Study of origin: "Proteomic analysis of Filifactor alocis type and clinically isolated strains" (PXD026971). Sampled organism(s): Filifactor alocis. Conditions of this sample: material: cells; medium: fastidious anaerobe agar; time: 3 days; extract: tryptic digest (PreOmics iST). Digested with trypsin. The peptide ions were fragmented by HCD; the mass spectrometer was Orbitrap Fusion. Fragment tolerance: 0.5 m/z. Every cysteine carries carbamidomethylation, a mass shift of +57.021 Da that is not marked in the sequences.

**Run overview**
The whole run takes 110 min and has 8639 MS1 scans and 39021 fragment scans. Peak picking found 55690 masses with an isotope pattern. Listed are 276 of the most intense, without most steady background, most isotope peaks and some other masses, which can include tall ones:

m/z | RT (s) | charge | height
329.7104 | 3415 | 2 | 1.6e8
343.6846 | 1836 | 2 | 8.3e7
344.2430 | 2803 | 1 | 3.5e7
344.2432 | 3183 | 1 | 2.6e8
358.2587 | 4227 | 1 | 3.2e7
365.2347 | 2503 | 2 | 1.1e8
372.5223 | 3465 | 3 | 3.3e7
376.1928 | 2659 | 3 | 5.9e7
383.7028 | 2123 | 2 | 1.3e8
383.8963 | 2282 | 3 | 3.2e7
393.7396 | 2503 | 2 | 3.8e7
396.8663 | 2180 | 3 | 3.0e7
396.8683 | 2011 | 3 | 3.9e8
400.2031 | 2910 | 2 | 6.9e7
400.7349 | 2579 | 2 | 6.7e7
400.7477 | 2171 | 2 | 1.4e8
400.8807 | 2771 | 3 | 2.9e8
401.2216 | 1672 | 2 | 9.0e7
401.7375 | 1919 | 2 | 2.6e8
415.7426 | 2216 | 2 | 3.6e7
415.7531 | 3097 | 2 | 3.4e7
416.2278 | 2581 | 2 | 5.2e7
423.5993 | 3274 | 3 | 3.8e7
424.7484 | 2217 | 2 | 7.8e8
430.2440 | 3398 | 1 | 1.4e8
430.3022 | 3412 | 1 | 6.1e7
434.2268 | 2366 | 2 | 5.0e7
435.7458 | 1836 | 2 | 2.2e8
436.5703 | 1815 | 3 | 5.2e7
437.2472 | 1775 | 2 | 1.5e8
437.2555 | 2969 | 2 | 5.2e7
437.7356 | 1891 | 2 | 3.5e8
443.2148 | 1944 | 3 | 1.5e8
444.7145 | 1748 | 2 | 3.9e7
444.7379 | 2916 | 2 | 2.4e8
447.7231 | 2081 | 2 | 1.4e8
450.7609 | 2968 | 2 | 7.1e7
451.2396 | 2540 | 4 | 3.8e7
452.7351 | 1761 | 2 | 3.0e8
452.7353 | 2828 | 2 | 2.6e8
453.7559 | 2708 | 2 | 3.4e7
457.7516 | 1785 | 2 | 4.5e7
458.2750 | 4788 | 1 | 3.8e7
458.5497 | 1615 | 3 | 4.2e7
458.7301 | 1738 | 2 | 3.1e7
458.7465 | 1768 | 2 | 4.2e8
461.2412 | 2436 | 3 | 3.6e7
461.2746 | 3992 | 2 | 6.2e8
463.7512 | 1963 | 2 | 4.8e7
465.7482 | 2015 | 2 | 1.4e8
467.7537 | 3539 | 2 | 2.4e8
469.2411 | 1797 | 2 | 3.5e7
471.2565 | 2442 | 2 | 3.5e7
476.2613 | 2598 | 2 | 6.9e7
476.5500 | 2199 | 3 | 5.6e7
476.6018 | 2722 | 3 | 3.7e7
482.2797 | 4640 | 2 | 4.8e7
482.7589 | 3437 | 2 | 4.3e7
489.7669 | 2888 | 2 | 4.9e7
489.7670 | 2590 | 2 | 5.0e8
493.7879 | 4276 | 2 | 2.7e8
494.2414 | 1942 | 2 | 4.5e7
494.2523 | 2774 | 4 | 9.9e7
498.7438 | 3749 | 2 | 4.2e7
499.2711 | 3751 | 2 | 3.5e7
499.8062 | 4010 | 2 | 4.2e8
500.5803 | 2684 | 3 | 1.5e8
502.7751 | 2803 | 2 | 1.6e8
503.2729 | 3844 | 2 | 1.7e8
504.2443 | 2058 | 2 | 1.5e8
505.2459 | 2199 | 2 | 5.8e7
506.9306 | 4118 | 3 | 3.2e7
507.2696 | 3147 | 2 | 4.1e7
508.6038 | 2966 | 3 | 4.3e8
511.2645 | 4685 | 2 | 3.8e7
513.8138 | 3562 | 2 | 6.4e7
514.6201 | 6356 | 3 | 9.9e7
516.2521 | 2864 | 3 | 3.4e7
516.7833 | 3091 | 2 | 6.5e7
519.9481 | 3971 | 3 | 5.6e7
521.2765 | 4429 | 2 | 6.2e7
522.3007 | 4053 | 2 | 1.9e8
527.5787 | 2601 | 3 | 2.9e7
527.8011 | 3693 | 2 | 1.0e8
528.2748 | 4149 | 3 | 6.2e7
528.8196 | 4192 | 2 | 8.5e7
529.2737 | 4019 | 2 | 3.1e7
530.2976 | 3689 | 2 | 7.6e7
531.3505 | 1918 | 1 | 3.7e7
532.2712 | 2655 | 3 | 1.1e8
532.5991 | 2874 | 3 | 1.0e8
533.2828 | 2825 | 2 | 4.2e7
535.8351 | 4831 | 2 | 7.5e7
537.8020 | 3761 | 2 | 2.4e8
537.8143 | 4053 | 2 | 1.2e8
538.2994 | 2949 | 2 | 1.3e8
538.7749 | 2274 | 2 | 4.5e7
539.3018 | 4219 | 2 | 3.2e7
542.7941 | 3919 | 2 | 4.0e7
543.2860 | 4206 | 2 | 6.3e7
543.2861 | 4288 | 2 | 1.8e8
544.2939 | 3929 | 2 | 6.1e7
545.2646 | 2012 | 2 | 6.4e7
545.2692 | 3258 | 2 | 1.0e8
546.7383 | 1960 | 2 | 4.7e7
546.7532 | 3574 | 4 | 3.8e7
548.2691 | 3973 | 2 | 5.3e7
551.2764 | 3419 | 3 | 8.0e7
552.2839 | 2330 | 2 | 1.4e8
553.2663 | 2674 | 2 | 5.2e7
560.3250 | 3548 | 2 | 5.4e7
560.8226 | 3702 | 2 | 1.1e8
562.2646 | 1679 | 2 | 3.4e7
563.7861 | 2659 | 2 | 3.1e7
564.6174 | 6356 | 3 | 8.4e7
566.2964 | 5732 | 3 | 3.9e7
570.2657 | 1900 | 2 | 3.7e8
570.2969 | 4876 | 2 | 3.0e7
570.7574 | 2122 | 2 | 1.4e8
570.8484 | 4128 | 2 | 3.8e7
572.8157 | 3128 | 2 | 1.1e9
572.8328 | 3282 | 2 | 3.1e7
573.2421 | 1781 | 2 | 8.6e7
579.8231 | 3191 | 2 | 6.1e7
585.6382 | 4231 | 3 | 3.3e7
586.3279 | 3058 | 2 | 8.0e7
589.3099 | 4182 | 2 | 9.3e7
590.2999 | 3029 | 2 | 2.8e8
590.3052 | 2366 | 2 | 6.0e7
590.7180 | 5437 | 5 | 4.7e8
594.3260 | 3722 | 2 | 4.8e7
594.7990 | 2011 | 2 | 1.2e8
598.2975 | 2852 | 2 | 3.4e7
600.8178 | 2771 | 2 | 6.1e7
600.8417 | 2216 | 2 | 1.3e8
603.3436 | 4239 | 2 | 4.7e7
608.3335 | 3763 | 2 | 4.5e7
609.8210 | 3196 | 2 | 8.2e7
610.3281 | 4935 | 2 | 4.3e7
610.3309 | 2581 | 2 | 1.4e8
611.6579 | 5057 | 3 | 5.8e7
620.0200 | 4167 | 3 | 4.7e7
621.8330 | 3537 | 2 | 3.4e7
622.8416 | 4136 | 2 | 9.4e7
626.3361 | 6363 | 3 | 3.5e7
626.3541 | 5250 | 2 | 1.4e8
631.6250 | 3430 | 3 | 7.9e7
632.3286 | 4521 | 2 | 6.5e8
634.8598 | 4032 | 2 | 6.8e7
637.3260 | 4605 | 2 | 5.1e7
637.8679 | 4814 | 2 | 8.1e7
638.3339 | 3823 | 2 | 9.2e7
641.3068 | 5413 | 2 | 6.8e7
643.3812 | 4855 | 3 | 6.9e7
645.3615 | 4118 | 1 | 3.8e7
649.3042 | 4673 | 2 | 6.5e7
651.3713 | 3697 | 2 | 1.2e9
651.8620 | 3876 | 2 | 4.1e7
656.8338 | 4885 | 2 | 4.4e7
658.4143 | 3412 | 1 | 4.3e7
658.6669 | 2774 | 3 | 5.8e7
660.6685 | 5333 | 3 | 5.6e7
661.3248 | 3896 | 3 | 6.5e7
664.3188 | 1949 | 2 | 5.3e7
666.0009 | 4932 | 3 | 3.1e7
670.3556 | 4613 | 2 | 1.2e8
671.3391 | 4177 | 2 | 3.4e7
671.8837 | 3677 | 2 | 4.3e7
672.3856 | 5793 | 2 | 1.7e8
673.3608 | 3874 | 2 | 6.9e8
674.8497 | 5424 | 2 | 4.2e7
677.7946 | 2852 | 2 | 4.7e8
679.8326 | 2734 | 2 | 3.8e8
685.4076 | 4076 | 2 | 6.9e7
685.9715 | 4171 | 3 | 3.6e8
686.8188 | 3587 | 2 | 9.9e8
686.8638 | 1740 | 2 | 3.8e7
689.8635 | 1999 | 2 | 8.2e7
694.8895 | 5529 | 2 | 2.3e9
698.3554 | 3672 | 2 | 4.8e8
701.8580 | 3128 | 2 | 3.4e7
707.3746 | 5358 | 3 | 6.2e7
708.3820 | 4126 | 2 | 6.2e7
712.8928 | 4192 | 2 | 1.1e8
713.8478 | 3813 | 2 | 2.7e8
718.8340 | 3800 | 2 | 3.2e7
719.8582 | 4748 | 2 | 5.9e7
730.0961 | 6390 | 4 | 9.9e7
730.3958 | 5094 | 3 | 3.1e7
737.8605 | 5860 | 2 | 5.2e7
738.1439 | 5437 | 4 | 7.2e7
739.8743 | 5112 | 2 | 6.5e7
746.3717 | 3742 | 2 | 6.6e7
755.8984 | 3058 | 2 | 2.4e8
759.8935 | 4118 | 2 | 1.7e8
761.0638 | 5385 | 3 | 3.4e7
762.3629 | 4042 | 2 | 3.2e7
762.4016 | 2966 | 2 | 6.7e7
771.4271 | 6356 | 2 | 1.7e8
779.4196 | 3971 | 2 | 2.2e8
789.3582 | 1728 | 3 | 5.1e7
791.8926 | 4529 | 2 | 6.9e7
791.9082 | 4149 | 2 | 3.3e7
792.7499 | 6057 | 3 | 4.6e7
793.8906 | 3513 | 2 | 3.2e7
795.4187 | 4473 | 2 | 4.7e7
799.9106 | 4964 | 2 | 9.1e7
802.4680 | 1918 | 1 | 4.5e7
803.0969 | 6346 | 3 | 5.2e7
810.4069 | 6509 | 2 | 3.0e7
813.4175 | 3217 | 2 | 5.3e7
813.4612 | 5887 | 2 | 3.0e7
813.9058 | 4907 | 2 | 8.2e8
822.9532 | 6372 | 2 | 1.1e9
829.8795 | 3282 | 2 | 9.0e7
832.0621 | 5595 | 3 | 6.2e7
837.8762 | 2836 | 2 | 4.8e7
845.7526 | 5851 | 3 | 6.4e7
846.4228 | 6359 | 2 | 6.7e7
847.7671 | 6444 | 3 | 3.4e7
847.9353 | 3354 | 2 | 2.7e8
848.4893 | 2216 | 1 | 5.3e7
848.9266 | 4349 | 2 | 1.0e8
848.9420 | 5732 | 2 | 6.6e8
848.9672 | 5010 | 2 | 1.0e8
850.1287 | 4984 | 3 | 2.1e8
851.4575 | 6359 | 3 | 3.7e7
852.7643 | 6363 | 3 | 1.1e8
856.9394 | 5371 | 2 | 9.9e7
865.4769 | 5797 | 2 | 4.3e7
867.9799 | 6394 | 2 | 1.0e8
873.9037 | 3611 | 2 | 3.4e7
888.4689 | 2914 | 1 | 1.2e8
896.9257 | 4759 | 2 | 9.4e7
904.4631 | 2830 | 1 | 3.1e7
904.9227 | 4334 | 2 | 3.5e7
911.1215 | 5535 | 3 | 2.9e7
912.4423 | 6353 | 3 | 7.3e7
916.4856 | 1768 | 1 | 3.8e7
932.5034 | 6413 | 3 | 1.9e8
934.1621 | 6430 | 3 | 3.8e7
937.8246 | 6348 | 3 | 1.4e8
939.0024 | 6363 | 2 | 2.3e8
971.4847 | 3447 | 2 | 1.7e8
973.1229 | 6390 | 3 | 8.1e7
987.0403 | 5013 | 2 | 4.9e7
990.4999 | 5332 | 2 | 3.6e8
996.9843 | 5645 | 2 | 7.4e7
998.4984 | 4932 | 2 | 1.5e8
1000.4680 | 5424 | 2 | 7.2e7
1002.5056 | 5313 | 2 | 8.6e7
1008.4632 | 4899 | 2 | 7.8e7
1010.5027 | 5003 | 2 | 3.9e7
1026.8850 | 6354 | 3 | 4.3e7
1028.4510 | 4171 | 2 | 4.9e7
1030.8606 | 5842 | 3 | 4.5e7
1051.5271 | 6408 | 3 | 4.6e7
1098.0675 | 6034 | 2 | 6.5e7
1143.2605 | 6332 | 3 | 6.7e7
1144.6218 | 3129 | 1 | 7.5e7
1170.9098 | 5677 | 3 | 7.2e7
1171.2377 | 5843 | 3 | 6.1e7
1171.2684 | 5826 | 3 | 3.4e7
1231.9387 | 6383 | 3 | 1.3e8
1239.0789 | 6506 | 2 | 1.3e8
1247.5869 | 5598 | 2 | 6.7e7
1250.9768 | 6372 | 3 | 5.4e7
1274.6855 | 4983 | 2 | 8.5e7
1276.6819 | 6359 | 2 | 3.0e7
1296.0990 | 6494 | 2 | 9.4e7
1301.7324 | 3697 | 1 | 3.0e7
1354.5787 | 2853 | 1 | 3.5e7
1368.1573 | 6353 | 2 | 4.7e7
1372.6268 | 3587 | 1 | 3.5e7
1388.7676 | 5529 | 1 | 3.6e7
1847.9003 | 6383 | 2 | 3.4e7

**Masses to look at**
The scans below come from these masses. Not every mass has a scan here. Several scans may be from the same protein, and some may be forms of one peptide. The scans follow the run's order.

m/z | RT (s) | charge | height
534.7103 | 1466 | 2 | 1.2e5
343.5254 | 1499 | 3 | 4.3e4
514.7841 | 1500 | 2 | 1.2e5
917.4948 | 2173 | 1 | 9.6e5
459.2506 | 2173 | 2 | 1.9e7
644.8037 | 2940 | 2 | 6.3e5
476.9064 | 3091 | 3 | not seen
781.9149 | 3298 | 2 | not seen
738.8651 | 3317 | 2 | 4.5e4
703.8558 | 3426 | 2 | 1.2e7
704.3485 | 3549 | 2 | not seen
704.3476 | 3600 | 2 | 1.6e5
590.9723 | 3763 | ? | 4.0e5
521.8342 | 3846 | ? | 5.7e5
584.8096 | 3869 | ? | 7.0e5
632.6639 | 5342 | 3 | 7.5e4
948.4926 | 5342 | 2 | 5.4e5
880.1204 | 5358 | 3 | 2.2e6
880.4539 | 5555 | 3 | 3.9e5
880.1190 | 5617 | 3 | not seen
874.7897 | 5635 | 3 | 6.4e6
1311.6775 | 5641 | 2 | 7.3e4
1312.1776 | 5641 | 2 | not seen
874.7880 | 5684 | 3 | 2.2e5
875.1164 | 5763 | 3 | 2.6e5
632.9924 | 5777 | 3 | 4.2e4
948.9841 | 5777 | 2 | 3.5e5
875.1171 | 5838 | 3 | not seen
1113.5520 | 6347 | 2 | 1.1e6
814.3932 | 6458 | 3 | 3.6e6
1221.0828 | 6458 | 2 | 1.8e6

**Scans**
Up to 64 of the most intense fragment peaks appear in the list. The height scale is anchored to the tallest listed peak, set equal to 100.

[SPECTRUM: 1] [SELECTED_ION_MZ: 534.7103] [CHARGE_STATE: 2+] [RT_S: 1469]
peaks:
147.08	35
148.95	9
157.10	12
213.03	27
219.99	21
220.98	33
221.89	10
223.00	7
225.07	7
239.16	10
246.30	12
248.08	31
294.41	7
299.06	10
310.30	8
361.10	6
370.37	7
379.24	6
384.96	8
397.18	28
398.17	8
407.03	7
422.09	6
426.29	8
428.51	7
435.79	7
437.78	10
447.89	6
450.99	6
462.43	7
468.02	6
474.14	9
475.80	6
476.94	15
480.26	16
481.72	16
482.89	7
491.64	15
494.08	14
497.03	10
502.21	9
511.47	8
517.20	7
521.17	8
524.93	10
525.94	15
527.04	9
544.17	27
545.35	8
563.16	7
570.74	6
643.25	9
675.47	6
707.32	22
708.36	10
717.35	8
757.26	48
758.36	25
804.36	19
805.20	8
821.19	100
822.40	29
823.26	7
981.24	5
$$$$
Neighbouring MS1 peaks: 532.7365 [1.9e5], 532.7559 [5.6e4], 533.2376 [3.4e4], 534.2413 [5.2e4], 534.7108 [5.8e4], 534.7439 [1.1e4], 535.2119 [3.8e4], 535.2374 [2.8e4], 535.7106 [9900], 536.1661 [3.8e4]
Fragment annotation: 147.08 y1 +K; 310.30 y2 +Y; 397.18 y3 +S; 544.17 y4 +M[Oxidation]; 707.32 y5 +Y; 821.19 y6 +N; 981.24 y7 +C; 248.08 b2 +SC; 379.24 y3-H2O; 219.99 a2; 525.94 precursor-H2O++; 398.17 y3 M+1; 545.35 y4 M+1; 708.36 y5 M+1
Interpretation: SCNYM[Oxidation]SYK [99%]

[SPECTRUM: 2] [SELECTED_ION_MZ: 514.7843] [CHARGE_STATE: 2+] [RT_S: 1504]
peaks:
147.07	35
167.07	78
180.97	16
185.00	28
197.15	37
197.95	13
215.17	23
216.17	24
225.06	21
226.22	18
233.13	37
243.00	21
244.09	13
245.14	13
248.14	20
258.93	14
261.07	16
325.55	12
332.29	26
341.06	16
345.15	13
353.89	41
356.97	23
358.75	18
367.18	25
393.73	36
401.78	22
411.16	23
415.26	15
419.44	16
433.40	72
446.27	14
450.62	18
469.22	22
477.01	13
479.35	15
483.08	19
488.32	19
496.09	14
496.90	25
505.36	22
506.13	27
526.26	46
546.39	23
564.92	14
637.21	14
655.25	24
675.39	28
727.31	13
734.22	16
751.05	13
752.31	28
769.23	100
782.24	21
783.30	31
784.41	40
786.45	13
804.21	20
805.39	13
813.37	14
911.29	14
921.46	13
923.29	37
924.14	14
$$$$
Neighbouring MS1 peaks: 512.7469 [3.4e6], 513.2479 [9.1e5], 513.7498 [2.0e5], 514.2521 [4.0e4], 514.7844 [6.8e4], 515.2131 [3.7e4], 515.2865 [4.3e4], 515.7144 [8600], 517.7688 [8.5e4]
Fragment annotation: 147.07 y1 +K; 332.29 y3 +GK; 433.40 y4 +T; 546.39 y5 +L; 675.39 y6 +E; 225.06 b2 +[Gln->pyro-Glu]-QL; 353.89 b3 +E; 483.08 b4 +E; 786.45 y7-H2O; 197.15 a2; 506.13 precursor-H2O++
Interpretation: [Gln->pyro-Glu]-QLEELTGKK [99%]

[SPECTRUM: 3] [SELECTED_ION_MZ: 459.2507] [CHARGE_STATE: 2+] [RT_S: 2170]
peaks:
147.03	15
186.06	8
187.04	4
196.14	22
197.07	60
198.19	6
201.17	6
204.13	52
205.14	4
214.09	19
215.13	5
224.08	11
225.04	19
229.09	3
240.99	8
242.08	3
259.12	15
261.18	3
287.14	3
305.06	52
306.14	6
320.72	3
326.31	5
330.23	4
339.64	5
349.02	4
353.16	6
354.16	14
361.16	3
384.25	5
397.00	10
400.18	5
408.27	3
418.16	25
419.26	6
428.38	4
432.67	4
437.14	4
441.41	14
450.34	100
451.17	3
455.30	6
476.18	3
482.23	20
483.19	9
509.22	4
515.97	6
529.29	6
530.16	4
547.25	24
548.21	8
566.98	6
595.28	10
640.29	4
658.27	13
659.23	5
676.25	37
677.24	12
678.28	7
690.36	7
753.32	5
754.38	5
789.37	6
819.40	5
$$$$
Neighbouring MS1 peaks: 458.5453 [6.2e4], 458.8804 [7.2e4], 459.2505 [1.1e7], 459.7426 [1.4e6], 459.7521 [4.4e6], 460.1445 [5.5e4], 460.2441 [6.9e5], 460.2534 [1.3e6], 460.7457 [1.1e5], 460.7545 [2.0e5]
Fragment annotation: 147.03 y1 +K; 204.13 y2 +G; 305.06 y3 +T; 418.16 y4 +L; 547.25 y5 +E; 676.25 y6 +E; 789.37 y7 +L; 242.08 b2 +QL; 186.06 y2-H2O; 287.14 y3-H2O; 400.18 y4-H2O; 529.29 y5-H2O; 658.27 y6-H2O; 224.08 b2-H2O; 225.04 b2-NH3; 353.16 b3-H2O; 354.16 b3-NH3; 482.23 b4-H2O; 595.28 b5-H2O; 753.32 b7-H2O; 754.38 b7-NH3; 214.09 a2; 450.34 precursor-H2O++; 419.26 y4 M+1; 548.21 y5 M+1; 677.24 y6 M+1
Interpretation: QLEELTGK [99%]

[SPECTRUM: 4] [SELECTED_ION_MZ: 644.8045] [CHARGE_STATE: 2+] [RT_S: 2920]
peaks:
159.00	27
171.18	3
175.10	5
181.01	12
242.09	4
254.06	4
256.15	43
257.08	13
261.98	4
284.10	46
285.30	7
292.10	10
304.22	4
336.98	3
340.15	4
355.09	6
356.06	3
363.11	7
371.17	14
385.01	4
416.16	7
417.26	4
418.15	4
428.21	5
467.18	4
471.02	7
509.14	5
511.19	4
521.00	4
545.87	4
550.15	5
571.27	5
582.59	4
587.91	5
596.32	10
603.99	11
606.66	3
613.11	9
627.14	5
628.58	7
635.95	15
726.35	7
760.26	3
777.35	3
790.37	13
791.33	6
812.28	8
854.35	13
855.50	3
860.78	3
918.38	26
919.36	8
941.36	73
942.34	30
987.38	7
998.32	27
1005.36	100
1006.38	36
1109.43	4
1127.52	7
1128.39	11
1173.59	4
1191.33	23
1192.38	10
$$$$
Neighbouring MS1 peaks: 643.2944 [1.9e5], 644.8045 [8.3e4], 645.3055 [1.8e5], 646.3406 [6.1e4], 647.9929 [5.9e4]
Fragment annotation: 175.10 y1 +R; 304.22 y2 +E; 790.37 y6; 918.38 y8 +GA; 1005.36 y9 +S; 1191.33 y10 +W; 596.32 y10++; 284.10 b2 +PW; 371.17 b3 +S; 428.21 b4 +G; 987.38 y9-H2O; 1173.59 y10-H2O; 854.35 b8-H2O; 256.15 a2; 635.95 precursor-H2O++; 159.00 W immonium; 791.33 y6 M+1; 855.50 b8-H2O M+1; 919.36 y8 M+1; 1006.38 y9 M+1; 1192.38 y10 M+1
Interpretation: PWSGAM[Oxidation]PEIER [99%]

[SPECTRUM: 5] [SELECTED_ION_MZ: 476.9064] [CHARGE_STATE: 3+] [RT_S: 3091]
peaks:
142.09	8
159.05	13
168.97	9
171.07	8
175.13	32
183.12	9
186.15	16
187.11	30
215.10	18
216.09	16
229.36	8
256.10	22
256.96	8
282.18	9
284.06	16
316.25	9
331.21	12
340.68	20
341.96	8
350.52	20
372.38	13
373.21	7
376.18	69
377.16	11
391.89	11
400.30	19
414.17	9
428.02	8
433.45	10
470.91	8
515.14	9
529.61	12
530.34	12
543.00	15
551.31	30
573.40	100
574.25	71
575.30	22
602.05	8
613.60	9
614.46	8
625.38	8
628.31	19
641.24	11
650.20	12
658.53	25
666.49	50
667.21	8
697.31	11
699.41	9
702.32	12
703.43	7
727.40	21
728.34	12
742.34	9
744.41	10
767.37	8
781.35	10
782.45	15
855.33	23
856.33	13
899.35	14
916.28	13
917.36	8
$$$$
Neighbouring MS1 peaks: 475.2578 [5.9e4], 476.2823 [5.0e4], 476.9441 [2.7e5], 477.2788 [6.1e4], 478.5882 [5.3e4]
Relative to scan 4, the neutral mass is about 140.10 Da heavier. Shared peaks include that scan's b2, b4 and y1. Shifted by that mass, divided by the ion's charge: that scan's y10++ to 666.49 (y11++ here).
Fragment annotation: 175.13 y1 +R; 331.21 y2 +R; 573.40 y4 +IE; 702.32 y5 +E; 666.49 y11++; 284.06 b2 +PW; 428.02 b4 +SG; 727.40 b7 +AMP; 256.10 a2; 400.30 y6++ or a4; 470.91 precursor-H2O+++; 159.05 W immonium; 703.43 y5 M+1; 728.34 b7 M+1
Interpretation: PWSGAMPEIERR [99%]

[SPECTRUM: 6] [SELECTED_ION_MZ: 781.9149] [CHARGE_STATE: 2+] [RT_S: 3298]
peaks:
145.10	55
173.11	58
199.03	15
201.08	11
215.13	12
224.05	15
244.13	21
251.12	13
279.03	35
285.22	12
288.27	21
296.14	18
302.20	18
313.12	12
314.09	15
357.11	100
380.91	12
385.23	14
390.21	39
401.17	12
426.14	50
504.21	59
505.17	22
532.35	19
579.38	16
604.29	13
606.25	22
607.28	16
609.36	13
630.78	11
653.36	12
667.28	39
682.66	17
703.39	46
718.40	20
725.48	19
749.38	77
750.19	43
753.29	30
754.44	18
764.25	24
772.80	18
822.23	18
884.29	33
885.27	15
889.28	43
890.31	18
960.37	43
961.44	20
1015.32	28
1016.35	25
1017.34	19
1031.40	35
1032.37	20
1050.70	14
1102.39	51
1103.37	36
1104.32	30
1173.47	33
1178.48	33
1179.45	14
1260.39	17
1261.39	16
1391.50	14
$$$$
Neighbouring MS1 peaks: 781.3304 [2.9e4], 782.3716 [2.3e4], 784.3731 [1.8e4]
Fragment annotation: 390.21 y3 +SRK; 505.17 y4 +D; 606.25 y5 +T; 703.39 y6 +P; 889.28 y8 +GE; 960.37 y9 +A; 1031.40 y10 +A; 1178.48 y11 +F; 725.48 y14++ +SLA; 201.08 b2 +IS; 314.09 b3 +L; 385.23 b4 +A; 532.35 b5 +F; 1173.47 b12; 1260.39 b13 +S; 296.14 b3-H2O; 173.11 a2; 357.11 a4; 504.21 a5; 772.80 precursor-H2O++; 890.31 y8 M+1; 961.44 y9 M+1; 1032.37 y10 M+1; 1179.45 y11 M+1; 1261.39 b13 M+1
Interpretation: ISLAFAAGEPTDSRK [99%]

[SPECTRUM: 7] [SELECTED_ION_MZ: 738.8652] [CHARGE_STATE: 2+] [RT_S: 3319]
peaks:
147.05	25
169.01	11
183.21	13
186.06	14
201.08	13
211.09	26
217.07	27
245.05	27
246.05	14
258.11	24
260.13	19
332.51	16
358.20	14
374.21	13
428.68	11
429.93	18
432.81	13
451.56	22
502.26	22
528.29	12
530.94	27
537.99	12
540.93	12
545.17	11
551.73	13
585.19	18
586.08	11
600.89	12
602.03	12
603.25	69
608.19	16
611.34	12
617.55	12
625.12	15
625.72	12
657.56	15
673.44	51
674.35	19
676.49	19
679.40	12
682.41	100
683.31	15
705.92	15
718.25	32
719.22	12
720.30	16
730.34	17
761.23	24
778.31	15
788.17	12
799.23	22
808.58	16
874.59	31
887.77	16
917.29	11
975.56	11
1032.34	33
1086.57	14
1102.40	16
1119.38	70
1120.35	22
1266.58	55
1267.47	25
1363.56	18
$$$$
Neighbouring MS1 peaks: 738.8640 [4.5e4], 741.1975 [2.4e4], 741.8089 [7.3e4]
Fragment annotation: 147.05 y1 +K; 502.26 y4 +PEE; 603.25 y5 +T; 718.25 y6 +D; 1032.34 y9 +NTV; 1119.38 y10 +S; 1266.58 y11 +F; 1363.56 y12 +P; 682.41 y12++; 211.09 b2 +IP; 358.20 b3 +F; 975.56 b9; 258.11 y2-H2O; 585.19 y5-H2O; 1102.40 y10-NH3; 673.44 y12-H2O++; 183.21 a2; 719.22 y6 M+1; 1120.35 y10 M+1; 1267.47 y11 M+1
Interpretation: IPFSNTVDTPEEK [99%]

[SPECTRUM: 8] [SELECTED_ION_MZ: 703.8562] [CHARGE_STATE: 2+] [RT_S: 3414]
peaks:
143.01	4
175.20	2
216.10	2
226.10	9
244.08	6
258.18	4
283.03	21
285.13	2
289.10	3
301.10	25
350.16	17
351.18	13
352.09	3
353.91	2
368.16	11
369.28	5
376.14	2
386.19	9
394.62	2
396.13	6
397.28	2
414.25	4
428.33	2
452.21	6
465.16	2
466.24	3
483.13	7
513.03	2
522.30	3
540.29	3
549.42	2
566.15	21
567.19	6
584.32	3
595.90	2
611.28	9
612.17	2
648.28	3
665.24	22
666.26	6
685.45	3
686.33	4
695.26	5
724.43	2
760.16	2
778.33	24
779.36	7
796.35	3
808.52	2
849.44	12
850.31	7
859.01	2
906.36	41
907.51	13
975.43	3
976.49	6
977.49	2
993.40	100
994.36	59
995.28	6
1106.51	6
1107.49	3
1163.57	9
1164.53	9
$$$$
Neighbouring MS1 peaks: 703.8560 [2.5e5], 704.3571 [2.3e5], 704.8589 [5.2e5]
Fragment annotation: 289.10 y2 +NR; 452.21 y3 +Y; 566.15 y4 +N; 665.24 y5 +V; 778.33 y6 +L; 849.44 y7 +A; 906.36 y8 +G; 993.40 y9 +S; 1106.51 y10 +I; 1163.57 y11 +G; 244.08 b2 +EN; 301.10 b3 +G; 414.25 b4 +I; 648.28 y5-NH3; 975.43 y9-H2O; 976.49 y9-NH3; 226.10 b2-H2O; 283.03 b3-H2O; 396.13 b4-H2O; 483.13 b5-H2O; 540.29 b6-H2O; 611.28 b7-H2O; 216.10 a2; 386.19 a4; 567.19 y4 M+1; 666.26 y5 M+1; 779.36 y6 M+1; 850.31 y7 M+1; 907.51 y8 M+1; 977.49 y9-NH3 M+1; 994.36 y9 M+1; 1107.49 y10 M+1
Interpretation: ENGISGALVNYNR [99%]

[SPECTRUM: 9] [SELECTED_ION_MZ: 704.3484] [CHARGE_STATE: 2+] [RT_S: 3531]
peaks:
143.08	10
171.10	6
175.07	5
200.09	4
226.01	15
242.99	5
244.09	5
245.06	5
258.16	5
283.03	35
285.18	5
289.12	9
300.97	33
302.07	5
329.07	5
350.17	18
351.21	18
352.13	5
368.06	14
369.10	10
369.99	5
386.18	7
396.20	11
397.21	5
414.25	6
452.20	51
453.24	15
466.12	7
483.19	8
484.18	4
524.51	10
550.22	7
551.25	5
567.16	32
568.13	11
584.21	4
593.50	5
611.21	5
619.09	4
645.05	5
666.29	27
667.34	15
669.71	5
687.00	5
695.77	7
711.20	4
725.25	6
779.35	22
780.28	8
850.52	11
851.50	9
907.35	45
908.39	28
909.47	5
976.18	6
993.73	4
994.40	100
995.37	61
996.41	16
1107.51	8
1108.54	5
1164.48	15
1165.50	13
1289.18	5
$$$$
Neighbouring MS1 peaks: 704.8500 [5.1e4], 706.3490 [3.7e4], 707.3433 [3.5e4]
Against scan 8, this peptide measures about 0.98 Da heavier. Shared peaks include that scan's b3, b4, y2 and y3.
Fragment annotation: 175.07 y1 +R; 289.12 y2 +N; 452.20 y3 +Y; 567.16 y4 +N[Deamidated]; 666.29 y5 +V; 779.35 y6 +L; 850.52 y7 +A; 907.35 y8 +G; 994.40 y9 +S; 1107.51 y10 +I; 1164.48 y11 +G; 300.97 b3 +ENG; 414.25 b4 +I; 550.22 y4-NH3; 226.01 b2-H2O; 283.03 b3-H2O; 396.20 b4-H2O; 483.19 b5-H2O; 611.21 b7-H2O; 725.25 b8-NH3; 386.18 a4; 453.24 y3 M+1; 568.13 y4 M+1; 667.34 y5 M+1; 780.28 y6 M+1; 908.39 y8 M+1; 995.37 y9 M+1; 1108.54 y10 M+1; 1165.50 y11 M+1
Interpretation: ENGISGALVN[Deamidated]YNR [90%]; alternatively ENGISGALVNYN[Deamidated]R [10%]
Positional isomers that this scan does not fully resolve.

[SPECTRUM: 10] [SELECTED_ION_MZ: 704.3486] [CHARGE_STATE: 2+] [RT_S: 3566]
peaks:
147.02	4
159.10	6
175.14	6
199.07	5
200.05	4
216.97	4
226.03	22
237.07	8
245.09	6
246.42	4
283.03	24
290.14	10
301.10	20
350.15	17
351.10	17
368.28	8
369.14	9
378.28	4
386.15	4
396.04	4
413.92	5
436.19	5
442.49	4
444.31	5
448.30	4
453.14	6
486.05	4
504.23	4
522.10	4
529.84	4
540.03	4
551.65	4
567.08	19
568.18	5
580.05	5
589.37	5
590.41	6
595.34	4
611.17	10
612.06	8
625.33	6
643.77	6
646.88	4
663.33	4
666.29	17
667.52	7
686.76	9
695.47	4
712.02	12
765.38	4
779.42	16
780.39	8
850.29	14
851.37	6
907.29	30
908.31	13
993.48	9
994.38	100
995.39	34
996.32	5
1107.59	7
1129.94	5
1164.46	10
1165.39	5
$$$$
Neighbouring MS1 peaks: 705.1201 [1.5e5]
Same precursor as scan 9. A modification may sit on another residue here, which would move the fragments between the two sites. Shared peaks include scan 9's y4, y5, y6, y7, y8, y9, y10 and y11.
Fragment annotation: 175.14 y1 +R; 290.14 y2 +N[Deamidated]; 453.14 y3 +Y; 567.08 y4 +N; 666.29 y5 +V; 779.42 y6 +L; 850.29 y7 +A; 907.29 y8 +G; 994.38 y9 +S; 1107.59 y10 +I; 1164.46 y11 +G; 301.10 b3 +ENG; 436.19 y3-NH3; 226.03 b2-H2O; 283.03 b3-H2O; 396.04 b4-H2O; 540.03 b6-H2O; 611.17 b7-H2O; 386.15 a4; 568.18 y4 M+1; 780.39 y6 M+1; 851.37 y7 M+1; 908.31 y8 M+1; 995.39 y9 M+1; 1165.39 y11 M+1
Interpretation: ENGISGALVNYN[Deamidated]R [98%]

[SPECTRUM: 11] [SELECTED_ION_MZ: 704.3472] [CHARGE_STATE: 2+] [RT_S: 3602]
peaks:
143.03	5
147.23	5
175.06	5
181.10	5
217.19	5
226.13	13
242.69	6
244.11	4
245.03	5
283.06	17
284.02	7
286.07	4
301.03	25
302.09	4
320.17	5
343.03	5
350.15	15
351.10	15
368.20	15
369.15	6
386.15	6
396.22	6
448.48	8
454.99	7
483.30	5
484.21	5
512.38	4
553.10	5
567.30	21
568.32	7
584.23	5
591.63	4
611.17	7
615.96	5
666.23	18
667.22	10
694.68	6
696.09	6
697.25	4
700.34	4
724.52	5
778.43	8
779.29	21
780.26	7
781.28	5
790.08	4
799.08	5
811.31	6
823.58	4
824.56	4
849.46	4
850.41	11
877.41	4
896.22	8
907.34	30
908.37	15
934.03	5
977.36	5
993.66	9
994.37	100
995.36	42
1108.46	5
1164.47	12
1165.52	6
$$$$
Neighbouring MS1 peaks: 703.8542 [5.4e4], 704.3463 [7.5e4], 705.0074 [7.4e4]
The same precursor as scan 9. A modification may sit on another residue here, which would move the fragments between the two sites. The peaks in common include that scan's y1, y4, y5, y6, y7, y8, y9 and y11.
Fragment annotation: 175.06 y1 +R; 567.30 y4 +NYN[Deamidated]; 666.23 y5 +V; 779.29 y6 +L; 850.41 y7 +A; 907.34 y8 +G; 994.37 y9 +S; 1164.47 y11 +GI; 244.11 b2 +EN; 301.03 b3 +G; 977.36 y9-NH3; 226.13 b2-H2O; 283.06 b3-H2O; 396.22 b4-H2O; 484.21 b5-NH3; 611.17 b7-H2O; 386.15 a4; 568.32 y4 M+1; 667.22 y5 M+1; 780.26 y6 M+1; 908.37 y8 M+1; 995.36 y9 M+1; 1165.52 y11 M+1
Interpretation: ENGISGALVNYN[Deamidated]R [95%]

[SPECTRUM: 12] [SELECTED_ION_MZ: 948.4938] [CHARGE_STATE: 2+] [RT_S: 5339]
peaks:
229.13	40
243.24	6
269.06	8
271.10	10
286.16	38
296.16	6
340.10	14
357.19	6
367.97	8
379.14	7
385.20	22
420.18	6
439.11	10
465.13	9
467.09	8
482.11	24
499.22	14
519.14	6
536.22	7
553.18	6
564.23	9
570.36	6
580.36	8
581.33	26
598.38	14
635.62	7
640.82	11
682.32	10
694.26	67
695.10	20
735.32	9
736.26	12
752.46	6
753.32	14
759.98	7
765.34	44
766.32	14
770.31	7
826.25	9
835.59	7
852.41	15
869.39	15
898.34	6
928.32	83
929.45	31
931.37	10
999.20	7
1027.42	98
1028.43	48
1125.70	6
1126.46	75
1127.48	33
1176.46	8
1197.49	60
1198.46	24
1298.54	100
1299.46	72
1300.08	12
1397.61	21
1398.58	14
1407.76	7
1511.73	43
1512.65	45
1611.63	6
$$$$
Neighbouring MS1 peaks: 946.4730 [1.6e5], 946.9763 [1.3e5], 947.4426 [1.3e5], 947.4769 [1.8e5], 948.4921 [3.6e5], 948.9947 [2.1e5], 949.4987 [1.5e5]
Fragment annotation: 379.14 y3 +GFR; 694.26 y6 +PAF; 765.34 y7 +A; 928.32 y8 +Y; 1027.42 y9 +V; 1126.46 y10 +V; 564.23 y10++; 1197.49 y11 +A; 1298.54 y12 +T; 1397.61 y13 +V; 1511.73 y14 +N; 229.13 b2 +NN; 286.16 b3 +G; 385.20 b4 +V; 499.22 b5 +N; 598.38 b6 +V; 770.31 b8 +TA; 869.39 b9 +V; 640.82 y12-H2O++; 269.06 b3-NH3; 367.97 b4-NH3; 482.11 b5-NH3; 682.32 b7-NH3; 752.46 b8-H2O; 753.32 b8-NH3; 852.41 b9-NH3; 357.19 a4; 695.10 y6 M+1; 766.32 y7 M+1; 929.45 y8 M+1; 1028.43 y9 M+1; 1127.48 y10 M+1; 1198.46 y11 M+1; 1299.46 y12 M+1; 1398.58 y13 M+1; 1512.65 y14 M+1
Interpretation: NNGVNVTAVVYAPAFGFR [99%]

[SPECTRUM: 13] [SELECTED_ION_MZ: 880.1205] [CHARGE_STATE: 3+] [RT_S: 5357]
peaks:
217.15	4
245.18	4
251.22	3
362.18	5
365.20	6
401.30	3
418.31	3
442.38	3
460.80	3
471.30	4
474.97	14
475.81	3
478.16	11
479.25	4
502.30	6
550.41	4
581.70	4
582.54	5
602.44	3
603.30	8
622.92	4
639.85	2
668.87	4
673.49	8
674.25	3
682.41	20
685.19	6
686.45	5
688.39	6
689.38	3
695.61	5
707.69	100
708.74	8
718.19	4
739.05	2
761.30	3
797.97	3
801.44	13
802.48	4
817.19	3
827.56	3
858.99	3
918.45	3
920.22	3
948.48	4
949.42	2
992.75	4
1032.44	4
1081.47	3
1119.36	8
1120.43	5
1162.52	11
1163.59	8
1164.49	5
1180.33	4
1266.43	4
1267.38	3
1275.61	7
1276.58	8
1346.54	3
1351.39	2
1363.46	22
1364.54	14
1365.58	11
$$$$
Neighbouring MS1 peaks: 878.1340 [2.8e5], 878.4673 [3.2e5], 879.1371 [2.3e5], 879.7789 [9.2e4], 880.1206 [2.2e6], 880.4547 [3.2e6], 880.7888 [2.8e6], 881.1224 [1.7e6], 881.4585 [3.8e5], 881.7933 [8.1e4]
Against scan 7, this peptide measures about 1161.62 Da heavier. The peaks in common include that scan's y4, y5, y6, y10, y11, y12 and y12++.
Fragment annotation: 502.30 y4; 603.30 y5 +T; 718.19 y6 +D; 817.19 y7 +V; 918.45 y8 +T; 1119.36 y10 +SN; 1266.43 y11 +F; 1363.46 y12 +P; 682.41 y12++; 739.05 y13++ +I; 251.22 b2 +IH; 365.20 b3 +N; 478.16 b4 +I; 688.39 b6 +PL; 801.44 b7 +I; 948.48 b8 +M[Oxidation]; 474.97 b8++; 1162.52 b10 +VD; 1275.61 b11 +I; 673.49 y12-H2O++; 479.25 b4 M+1; 689.38 b6 M+1; 802.48 b7 M+1; 949.42 b8 M+1; 1120.43 y10 M+1; 1163.59 b10 M+1; 1267.38 y11 M+1; 1364.54 y12 M+1
Interpretation: IHNIPLIM[Oxidation]VDIPFSNTVDTPEEK [99%]

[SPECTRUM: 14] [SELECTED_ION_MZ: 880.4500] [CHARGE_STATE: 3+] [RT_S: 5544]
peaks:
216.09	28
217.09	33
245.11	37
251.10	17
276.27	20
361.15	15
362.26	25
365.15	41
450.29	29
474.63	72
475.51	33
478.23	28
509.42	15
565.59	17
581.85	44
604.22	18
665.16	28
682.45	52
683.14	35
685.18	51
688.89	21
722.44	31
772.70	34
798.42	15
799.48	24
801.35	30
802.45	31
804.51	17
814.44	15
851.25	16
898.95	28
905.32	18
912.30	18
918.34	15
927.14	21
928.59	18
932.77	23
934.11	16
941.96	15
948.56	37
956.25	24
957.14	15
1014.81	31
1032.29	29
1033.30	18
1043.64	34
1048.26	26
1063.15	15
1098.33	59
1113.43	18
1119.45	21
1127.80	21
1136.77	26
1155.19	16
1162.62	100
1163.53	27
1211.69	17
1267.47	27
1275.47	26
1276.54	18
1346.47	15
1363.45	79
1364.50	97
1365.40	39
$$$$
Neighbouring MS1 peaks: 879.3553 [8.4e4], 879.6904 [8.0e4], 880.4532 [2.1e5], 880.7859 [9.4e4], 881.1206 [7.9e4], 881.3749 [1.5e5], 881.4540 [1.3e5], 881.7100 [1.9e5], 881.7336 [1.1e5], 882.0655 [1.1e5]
Fragment annotation: 276.27 y2 +EK; 918.34 y8; 1267.47 y11 +FSN[Deamidated]; 1364.50 y12 +P; 683.14 y12++; 251.10 b2 +IH; 365.15 b3 +N; 478.23 b4 +I; 801.35 b7 +PLI; 948.56 b8 +M[Oxidation]; 474.63 b8++; 1162.62 b10 +VD; 581.85 b10++; 912.30 b16++; 450.29 a4; 1163.53 b10 M+1; 1365.40 y12 M+1
Interpretation: IHNIPLIM[Oxidation]VDIPFSN[Deamidated]TVDTPEEK [40%]; alternatively IHNIPLIM[Oxidation]VDIPFSNTVDTPEEK via the M+1 peak [25%]

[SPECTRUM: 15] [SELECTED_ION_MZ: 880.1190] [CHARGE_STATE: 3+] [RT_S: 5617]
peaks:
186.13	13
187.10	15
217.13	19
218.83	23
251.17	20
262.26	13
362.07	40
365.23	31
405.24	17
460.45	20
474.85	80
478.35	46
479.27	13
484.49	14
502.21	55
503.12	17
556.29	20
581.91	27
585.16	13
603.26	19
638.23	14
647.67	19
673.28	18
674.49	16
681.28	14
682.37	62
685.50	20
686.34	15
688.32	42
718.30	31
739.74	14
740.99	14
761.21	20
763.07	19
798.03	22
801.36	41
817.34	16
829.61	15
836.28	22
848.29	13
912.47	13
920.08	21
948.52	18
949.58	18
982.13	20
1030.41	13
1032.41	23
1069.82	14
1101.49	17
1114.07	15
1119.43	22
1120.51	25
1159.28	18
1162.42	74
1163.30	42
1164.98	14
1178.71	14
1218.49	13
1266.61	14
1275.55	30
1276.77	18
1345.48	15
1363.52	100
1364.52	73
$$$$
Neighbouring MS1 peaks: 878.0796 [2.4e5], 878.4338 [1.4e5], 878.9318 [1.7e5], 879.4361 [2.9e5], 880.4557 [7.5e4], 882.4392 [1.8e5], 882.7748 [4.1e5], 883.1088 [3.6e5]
Same precursor as scan 13, but 4 min later. Recurring here: that scan's y4, y5, y6, y7, y10, y11, y12 and y12++.
Fragment annotation: 405.24 y3 +EEK; 502.21 y4 +P; 603.26 y5 +T; 718.30 y6 +D; 817.34 y7 +V; 1032.41 y9 +NT; 1119.43 y10 +S; 1266.61 y11 +F; 1363.52 y12 +P; 682.37 y12++; 251.17 b2 +IH; 365.23 b3 +N; 478.35 b4 +I; 688.32 b6 +PL; 801.36 b7 +I; 948.52 b8 +M[Oxidation]; 474.85 b8++; 1162.42 b10 +VD; 581.91 b10++; 1275.55 b11 +I; 638.23 b11++; 585.16 y5-H2O; 1101.49 y10-H2O; 1030.41 b9-NH3; 479.27 b4 M+1; 503.12 y4 M+1; 1163.30 b10 M+1; 1364.52 y12 M+1
Interpretation: IHNIPLIM[Oxidation]VDIPFSNTVDTPEEK [99%]

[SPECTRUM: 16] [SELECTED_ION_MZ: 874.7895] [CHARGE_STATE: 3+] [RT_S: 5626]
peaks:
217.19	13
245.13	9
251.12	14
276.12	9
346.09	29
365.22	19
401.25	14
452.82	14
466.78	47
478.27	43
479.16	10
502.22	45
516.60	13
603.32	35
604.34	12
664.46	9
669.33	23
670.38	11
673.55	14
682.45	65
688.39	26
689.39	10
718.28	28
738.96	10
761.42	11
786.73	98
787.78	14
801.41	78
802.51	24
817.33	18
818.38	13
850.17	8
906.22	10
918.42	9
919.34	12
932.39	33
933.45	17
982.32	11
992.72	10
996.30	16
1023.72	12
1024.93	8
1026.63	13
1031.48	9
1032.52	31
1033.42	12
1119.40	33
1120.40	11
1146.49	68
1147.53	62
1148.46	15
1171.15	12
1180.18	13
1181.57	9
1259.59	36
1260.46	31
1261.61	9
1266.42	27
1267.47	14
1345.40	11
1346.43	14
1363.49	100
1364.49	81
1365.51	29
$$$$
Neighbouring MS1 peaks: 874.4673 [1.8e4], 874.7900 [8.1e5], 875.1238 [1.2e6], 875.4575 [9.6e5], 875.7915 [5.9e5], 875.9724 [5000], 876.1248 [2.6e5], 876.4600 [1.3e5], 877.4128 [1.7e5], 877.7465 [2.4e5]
Compared with scan 15, this peptide measures about 15.99 Da lighter. Recurring here: scan 15's y5, y6, y7, y9, y10, y11, y12 and y12++. Moved by the same mass, divided by the ion's charge: scan 15's b8 to 932.39, b8++ to 466.78, b10 to 1146.49, b11 to 1259.59.
Fragment annotation: 276.12 y2 +EK; 502.22 y4 +PE; 603.32 y5 +T; 718.28 y6 +D; 817.33 y7 +V; 918.42 y8 +T; 1032.52 y9 +N; 1119.40 y10 +S; 1266.42 y11 +F; 1363.49 y12 +P; 682.45 y12++; 738.96 y13++ +I; 251.12 b2 +IH; 365.22 b3 +N; 478.27 b4 +I; 688.39 b6 +PL; 801.41 b7 +I; 401.25 b7++; 932.39 b8 +M; 466.78 b8++; 1031.48 b9 +V; 1146.49 b10 +D; 1259.59 b11 +I; 516.60 b9++ or y9++; 479.16 b4 M+1; 604.34 y5 M+1; 689.39 b6 M+1; 802.51 b7 M+1; 933.45 b8 M+1; 1033.42 y9 M+1; 1120.40 y10 M+1; 1147.53 b10 M+1; 1260.46 b11 M+1; 1267.47 y11 M+1; 1364.49 y12 M+1
Interpretation: IHNIPLIMVDIPFSNTVDTPEEK [99%]

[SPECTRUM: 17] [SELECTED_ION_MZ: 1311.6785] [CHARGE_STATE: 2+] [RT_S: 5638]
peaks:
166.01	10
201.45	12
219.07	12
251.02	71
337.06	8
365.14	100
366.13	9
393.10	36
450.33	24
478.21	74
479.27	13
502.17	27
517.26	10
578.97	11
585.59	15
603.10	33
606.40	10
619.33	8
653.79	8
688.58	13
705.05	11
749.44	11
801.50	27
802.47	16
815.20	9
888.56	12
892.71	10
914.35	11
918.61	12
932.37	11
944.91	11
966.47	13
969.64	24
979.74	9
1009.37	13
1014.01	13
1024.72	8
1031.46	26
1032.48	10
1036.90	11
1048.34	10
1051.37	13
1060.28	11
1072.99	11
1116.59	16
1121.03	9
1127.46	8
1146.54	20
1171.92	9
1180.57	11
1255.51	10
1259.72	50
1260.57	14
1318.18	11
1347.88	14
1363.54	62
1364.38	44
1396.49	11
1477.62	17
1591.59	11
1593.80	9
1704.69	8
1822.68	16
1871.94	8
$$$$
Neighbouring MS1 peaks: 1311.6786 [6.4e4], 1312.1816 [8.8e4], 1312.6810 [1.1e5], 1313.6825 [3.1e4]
Same neutral mass as scan 16, at another charge and at about the same time. Recurring here: that scan's b8, b9, b10, b11, y4, y5, y8 and y12.
Fragment annotation: 502.17 y4; 603.10 y5 +T; 918.61 y8 +TVD; 1363.54 y12; 1591.59 y14 +DI; 1024.72 y18++; 1072.99 y19++ +P; 251.02 b2 +IH; 365.14 b3 +N; 478.21 b4 +I; 688.58 b6 +PL; 801.50 b7 +I; 932.37 b8 +M; 1031.46 b9 +V; 1146.54 b10 +D; 1259.72 b11 +I; 1704.69 b15; 914.35 b8-H2O; 337.06 a3; 450.33 a4; 366.13 b3 M+1; 479.27 b4 M+1; 802.47 b7 M+1; 1260.57 b11 M+1; 1364.38 y12 M+1
Interpretation: IHNIPLIMVDIPFSNTVDTPEEK [99%]

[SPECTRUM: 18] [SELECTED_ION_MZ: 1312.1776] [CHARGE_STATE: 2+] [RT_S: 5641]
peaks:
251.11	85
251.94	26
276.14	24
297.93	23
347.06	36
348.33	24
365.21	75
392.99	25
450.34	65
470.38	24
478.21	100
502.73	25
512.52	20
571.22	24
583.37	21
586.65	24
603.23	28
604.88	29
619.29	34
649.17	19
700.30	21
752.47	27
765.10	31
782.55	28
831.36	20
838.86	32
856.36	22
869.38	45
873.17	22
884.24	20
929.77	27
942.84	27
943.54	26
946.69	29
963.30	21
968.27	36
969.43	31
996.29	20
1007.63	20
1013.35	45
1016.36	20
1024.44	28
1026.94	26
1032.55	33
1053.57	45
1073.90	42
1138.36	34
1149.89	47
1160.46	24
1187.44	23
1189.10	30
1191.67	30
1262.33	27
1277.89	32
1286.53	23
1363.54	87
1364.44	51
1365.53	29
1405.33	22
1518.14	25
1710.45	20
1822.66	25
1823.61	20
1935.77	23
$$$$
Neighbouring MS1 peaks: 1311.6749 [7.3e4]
Fragment annotation: 276.14 y2 +EK; 603.23 y5 +TPE; 1032.55 y9; 1363.54 y12 +PFS; 968.27 y17++; 1024.44 y18++ +L; 251.11 b2 +IH; 365.21 b3 +N; 478.21 b4 +I; 752.47 b13++; 700.30 y6-H2O; 347.06 b3-H2O; 1364.44 y12 M+1
Interpretation: IHNIPLIMVDIPFSNTVDTPEEK via the M+1 peak [90%]; alternatively IHNIPLIMVDIPFSN[Deamidated]TVDTPEEK [5%]
Deamidation and a 13C precursor both add about 1 Da.

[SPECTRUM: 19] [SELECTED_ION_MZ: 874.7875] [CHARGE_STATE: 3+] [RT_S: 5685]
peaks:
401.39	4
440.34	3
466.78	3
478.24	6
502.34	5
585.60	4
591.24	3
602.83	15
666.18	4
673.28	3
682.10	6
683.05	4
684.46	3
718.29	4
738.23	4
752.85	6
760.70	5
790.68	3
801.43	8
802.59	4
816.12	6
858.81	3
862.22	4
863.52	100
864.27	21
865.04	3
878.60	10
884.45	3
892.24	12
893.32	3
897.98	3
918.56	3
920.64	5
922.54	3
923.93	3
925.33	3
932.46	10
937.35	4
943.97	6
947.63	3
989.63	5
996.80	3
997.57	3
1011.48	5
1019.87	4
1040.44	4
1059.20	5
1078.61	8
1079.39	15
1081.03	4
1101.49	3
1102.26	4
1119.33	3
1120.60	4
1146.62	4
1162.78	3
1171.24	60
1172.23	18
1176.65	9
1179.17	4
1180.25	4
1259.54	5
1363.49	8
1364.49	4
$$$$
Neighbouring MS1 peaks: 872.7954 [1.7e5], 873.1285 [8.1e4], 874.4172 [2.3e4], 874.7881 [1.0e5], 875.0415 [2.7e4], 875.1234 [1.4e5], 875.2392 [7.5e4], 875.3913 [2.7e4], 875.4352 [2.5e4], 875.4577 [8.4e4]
The same neutral mass as scan 17, in a different charge state. Recurring here: scan 17's b4, b7, b8, b10, b11 and y12.
Fragment annotation: 718.29 y6; 1119.33 y10; 1363.49 y12 +PF; 478.24 b4; 801.43 b7 +PLI; 932.46 b8 +M; 1146.62 b10 +VD; 1259.54 b11 +I; 802.59 b7 M+1; 1364.49 y12 M+1
Interpretation: IHNIPLIMVDIPFSNTVDTPEEK [90%]

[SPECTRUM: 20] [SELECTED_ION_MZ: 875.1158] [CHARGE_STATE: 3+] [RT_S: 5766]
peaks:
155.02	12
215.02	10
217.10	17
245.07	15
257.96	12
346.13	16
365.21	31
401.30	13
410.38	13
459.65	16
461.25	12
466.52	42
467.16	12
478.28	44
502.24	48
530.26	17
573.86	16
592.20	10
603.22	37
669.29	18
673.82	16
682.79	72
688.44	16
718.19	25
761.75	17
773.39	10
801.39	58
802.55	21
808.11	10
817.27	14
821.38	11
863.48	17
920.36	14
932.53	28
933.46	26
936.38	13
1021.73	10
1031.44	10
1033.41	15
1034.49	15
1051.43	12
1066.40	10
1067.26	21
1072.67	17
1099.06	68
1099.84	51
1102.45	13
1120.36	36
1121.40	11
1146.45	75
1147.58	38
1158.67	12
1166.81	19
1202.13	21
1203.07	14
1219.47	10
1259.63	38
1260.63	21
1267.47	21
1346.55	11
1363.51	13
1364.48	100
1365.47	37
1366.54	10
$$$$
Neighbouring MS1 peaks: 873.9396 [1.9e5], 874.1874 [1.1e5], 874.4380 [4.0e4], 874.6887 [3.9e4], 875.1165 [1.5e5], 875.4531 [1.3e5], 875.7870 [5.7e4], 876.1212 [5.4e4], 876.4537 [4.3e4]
Against scan 16, the neutral mass is about 0.98 Da heavier. The peaks in common include scan 16's b9, b10, b11, y4, y5, y6, y7 and y12++.
Fragment annotation: 502.24 y4; 603.22 y5 +T; 718.19 y6 +D; 817.27 y7 +V; 459.65 y8++ +T; 1033.41 y9 +N[Deamidated]; 1120.36 y10 +S; 1267.47 y11 +F; 1364.48 y12 +P; 682.79 y12++; 365.21 b3 +IHN; 478.28 b4 +I; 688.44 b6 +PL; 801.39 b7 +I; 401.30 b7++; 932.53 b8 +M; 466.52 b8++; 1031.44 b9 +V; 1146.45 b10 +D; 573.86 b10++; 1259.63 b11 +I; 257.96 y2-H2O; 1102.45 y10-H2O; 461.25 b4-NH3; 773.39 a7; 802.55 b7 M+1; 1121.40 y10 M+1; 1147.58 b10 M+1; 1260.63 b11 M+1; 1365.47 y12 M+1
Interpretation: IHNIPLIMVDIPFSN[Deamidated]TVDTPEEK [98%]

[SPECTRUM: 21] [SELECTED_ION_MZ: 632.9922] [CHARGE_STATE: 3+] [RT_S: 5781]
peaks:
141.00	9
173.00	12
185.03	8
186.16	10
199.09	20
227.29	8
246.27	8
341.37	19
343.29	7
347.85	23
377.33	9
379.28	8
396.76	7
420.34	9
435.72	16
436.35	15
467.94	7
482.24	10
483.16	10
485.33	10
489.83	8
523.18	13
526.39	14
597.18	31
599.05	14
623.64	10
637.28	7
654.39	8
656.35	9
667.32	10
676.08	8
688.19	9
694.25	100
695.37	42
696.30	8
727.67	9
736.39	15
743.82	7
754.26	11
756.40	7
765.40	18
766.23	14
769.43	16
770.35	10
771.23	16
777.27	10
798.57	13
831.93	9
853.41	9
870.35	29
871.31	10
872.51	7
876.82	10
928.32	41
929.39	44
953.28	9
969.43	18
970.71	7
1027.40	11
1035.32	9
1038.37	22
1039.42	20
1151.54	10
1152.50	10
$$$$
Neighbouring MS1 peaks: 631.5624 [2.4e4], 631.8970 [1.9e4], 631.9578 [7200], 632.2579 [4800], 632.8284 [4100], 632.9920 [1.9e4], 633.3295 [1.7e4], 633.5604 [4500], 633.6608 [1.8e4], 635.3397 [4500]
Relative to scan 12, this peptide measures about 0.98 Da heavier. Shared peaks include scan 12's y6, y7, y8 and y9.
Fragment annotation: 597.18 y5; 694.25 y6 +P; 765.40 y7 +A; 928.32 y8 +Y; 1027.40 y9 +V; 756.40 y14++; 771.23 b8; 870.35 b9 +V; 435.72 b9++; 969.43 b10 +V; 485.33 b10++; 754.26 b8-NH3; 599.05 b6 or y11++; 695.37 y6 M+1; 871.31 b9 M+1
Interpretation: NN[Deamidated]GVNVTAVVYAPAFGFR [85%]; alternatively N[Deamidated]NGVNVTAVVYAPAFGFR [10%]
Positional isomers that this scan does not fully resolve.

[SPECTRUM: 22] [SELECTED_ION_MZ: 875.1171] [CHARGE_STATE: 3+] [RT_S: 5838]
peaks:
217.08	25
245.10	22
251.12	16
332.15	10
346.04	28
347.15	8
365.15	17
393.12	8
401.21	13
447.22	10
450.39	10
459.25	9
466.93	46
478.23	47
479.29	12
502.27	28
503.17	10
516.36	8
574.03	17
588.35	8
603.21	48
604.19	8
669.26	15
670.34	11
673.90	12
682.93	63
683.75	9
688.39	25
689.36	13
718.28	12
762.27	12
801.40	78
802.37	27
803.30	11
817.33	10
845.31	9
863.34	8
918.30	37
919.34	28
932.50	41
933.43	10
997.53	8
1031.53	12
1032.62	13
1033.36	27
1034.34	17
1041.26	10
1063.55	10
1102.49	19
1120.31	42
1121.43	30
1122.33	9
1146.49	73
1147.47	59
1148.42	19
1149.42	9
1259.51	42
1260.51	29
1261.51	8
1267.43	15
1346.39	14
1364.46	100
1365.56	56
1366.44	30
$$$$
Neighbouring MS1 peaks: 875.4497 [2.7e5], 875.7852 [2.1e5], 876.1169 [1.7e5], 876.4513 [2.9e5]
The same precursor as scan 20. Recurring here: that scan's y5, y6, y7, y9, y10, y11, y12 and y12++.
Fragment annotation: 502.27 y4; 603.21 y5 +T; 718.28 y6 +D; 817.33 y7 +V; 918.30 y8 +T; 1033.36 y9 +N[Deamidated]; 1120.31 y10 +S; 1267.43 y11 +F; 1364.46 y12 +P; 682.93 y12++; 251.12 b2 +IH; 365.15 b3 +N; 478.23 b4 +I; 688.39 b6 +PL; 801.40 b7 +I; 401.21 b7++; 932.50 b8 +M; 466.93 b8++; 1031.53 b9 +V; 516.36 b9++; 1146.49 b10 +D; 574.03 b10++; 1259.51 b11 +I; 1102.49 y10-H2O; 673.90 y12-H2O++; 479.29 b4 M+1; 503.17 y4 M+1; 604.19 y5 M+1; 689.36 b6 M+1; 802.37 b7 M+1; 933.43 b8 M+1; 1034.34 y9 M+1; 1121.43 y10 M+1; 1147.47 b10 M+1; 1260.51 b11 M+1; 1365.56 y12 M+1
Interpretation: IHNIPLIMVDIPFSN[Deamidated]TVDTPEEK [98%]

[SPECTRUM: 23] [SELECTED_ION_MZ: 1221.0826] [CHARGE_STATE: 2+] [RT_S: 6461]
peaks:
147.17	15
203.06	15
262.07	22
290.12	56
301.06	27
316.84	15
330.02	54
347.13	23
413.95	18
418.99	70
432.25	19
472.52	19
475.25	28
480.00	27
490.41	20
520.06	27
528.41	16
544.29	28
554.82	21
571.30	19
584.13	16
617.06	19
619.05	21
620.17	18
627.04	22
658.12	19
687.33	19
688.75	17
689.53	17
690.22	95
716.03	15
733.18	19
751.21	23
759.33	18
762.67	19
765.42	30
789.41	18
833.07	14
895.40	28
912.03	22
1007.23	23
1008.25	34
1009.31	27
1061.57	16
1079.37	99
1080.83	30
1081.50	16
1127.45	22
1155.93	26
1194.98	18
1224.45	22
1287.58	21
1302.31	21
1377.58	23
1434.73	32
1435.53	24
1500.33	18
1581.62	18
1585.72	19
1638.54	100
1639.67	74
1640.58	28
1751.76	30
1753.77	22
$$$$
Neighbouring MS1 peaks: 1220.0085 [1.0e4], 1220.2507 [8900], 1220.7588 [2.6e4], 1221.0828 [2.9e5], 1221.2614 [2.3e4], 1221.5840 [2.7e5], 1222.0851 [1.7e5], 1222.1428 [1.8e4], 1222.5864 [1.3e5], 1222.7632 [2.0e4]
Fragment annotation: 147.17 y1 +K; 347.13 y3 +SI; 475.25 y4 +Q; 751.21 y6 +FE; 1008.25 y8 +QE; 1079.37 y9 +A; 1434.73 y12 +ELL; 1581.62 y13 +F; 1638.54 y14 +G; 1751.76 y15 +I; 912.03 y16++ +A; 290.12 b2 +CE; 418.99 b3 +E; 619.05 b5 +EA; 690.22 b6 +A; 1007.23 b9 +IGF; 330.02 y3-NH3; 733.18 y6-H2O; 1287.58 y11-H2O; 262.07 a2; 520.06 a4; 1009.31 y8 M+1; 1639.67 y14 M+1
Interpretation: CEEEAAIGFELLAQEFEQSIK [99%]

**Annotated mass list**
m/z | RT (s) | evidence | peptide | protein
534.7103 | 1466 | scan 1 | SCNYM[Oxidation]SYK | fldB
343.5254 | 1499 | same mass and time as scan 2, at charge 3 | [Gln->pyro-Glu]-QLEELTGKK | fldB
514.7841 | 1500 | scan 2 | [Gln->pyro-Glu]-QLEELTGKK | fldB
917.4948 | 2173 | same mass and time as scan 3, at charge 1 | QLEELTGK | fldB
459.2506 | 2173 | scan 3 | QLEELTGK | fldB
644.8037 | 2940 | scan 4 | PWSGAM[Oxidation]PEIER | fldB
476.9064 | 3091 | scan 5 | PWSGAMPEIERR | fldB
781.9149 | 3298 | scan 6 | ISLAFAAGEPTDSRK | fldB
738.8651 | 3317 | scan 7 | IPFSNTVDTPEEK | fldB
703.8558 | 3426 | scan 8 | ENGISGALVNYNR | fldB
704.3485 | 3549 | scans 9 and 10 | ENGISGALVNYN[Deamidated]R | fldB
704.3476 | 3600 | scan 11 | ENGISGALVNYN[Deamidated]R | fldB
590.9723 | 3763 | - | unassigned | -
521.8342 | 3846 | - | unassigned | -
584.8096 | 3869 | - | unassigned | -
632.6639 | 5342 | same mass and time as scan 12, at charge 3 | NNGVNVTAVVYAPAFGFR | fldB
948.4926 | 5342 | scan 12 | NNGVNVTAVVYAPAFGFR | fldB
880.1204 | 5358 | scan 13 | IHNIPLIM[Oxidation]VDIPFSNTVDTPEEK | fldB
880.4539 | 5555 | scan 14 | IHNIPLIM[Oxidation]VDIPFSN[Deamidated]TVDTPEEK (only a guess) | fldB, if the peptide is right
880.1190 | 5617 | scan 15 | IHNIPLIM[Oxidation]VDIPFSNTVDTPEEK | fldB
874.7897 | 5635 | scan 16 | IHNIPLIMVDIPFSNTVDTPEEK | fldB
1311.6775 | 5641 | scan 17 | IHNIPLIMVDIPFSNTVDTPEEK | fldB
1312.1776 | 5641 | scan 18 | IHNIPLIMVDIPFSNTVDTPEEK via the M+1 peak | fldB
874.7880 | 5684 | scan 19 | IHNIPLIMVDIPFSNTVDTPEEK | fldB
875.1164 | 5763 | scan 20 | IHNIPLIMVDIPFSN[Deamidated]TVDTPEEK | fldB
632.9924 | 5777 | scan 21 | NN[Deamidated]GVNVTAVVYAPAFGFR (site uncertain) | fldB
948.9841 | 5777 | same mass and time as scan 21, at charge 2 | NN[Deamidated]GVNVTAVVYAPAFGFR (site uncertain) | fldB
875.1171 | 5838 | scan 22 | IHNIPLIMVDIPFSN[Deamidated]TVDTPEEK | fldB
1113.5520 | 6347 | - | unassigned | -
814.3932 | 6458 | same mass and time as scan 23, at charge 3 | CEEEAAIGFELLAQEFEQSIK | fldB
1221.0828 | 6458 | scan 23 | CEEEAAIGFELLAQEFEQSIK | fldB

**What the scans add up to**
- Scans 1, 2, 3, 4, 5, 6, 7, 8, 9, 10, 11, 12, 13, 15, 16, 17, 18, 19, 20, 21, 22 and 23: 11 peptides of R-phenyllactate dehydratase, medium subunit (fldB, D6GTN5). These scans cover residues 105-119, 146-168, 182-190, 213-220, 241-261, 295-312, 345-357 and 361-372 of its 442 residues. Scan 14 may belong here too.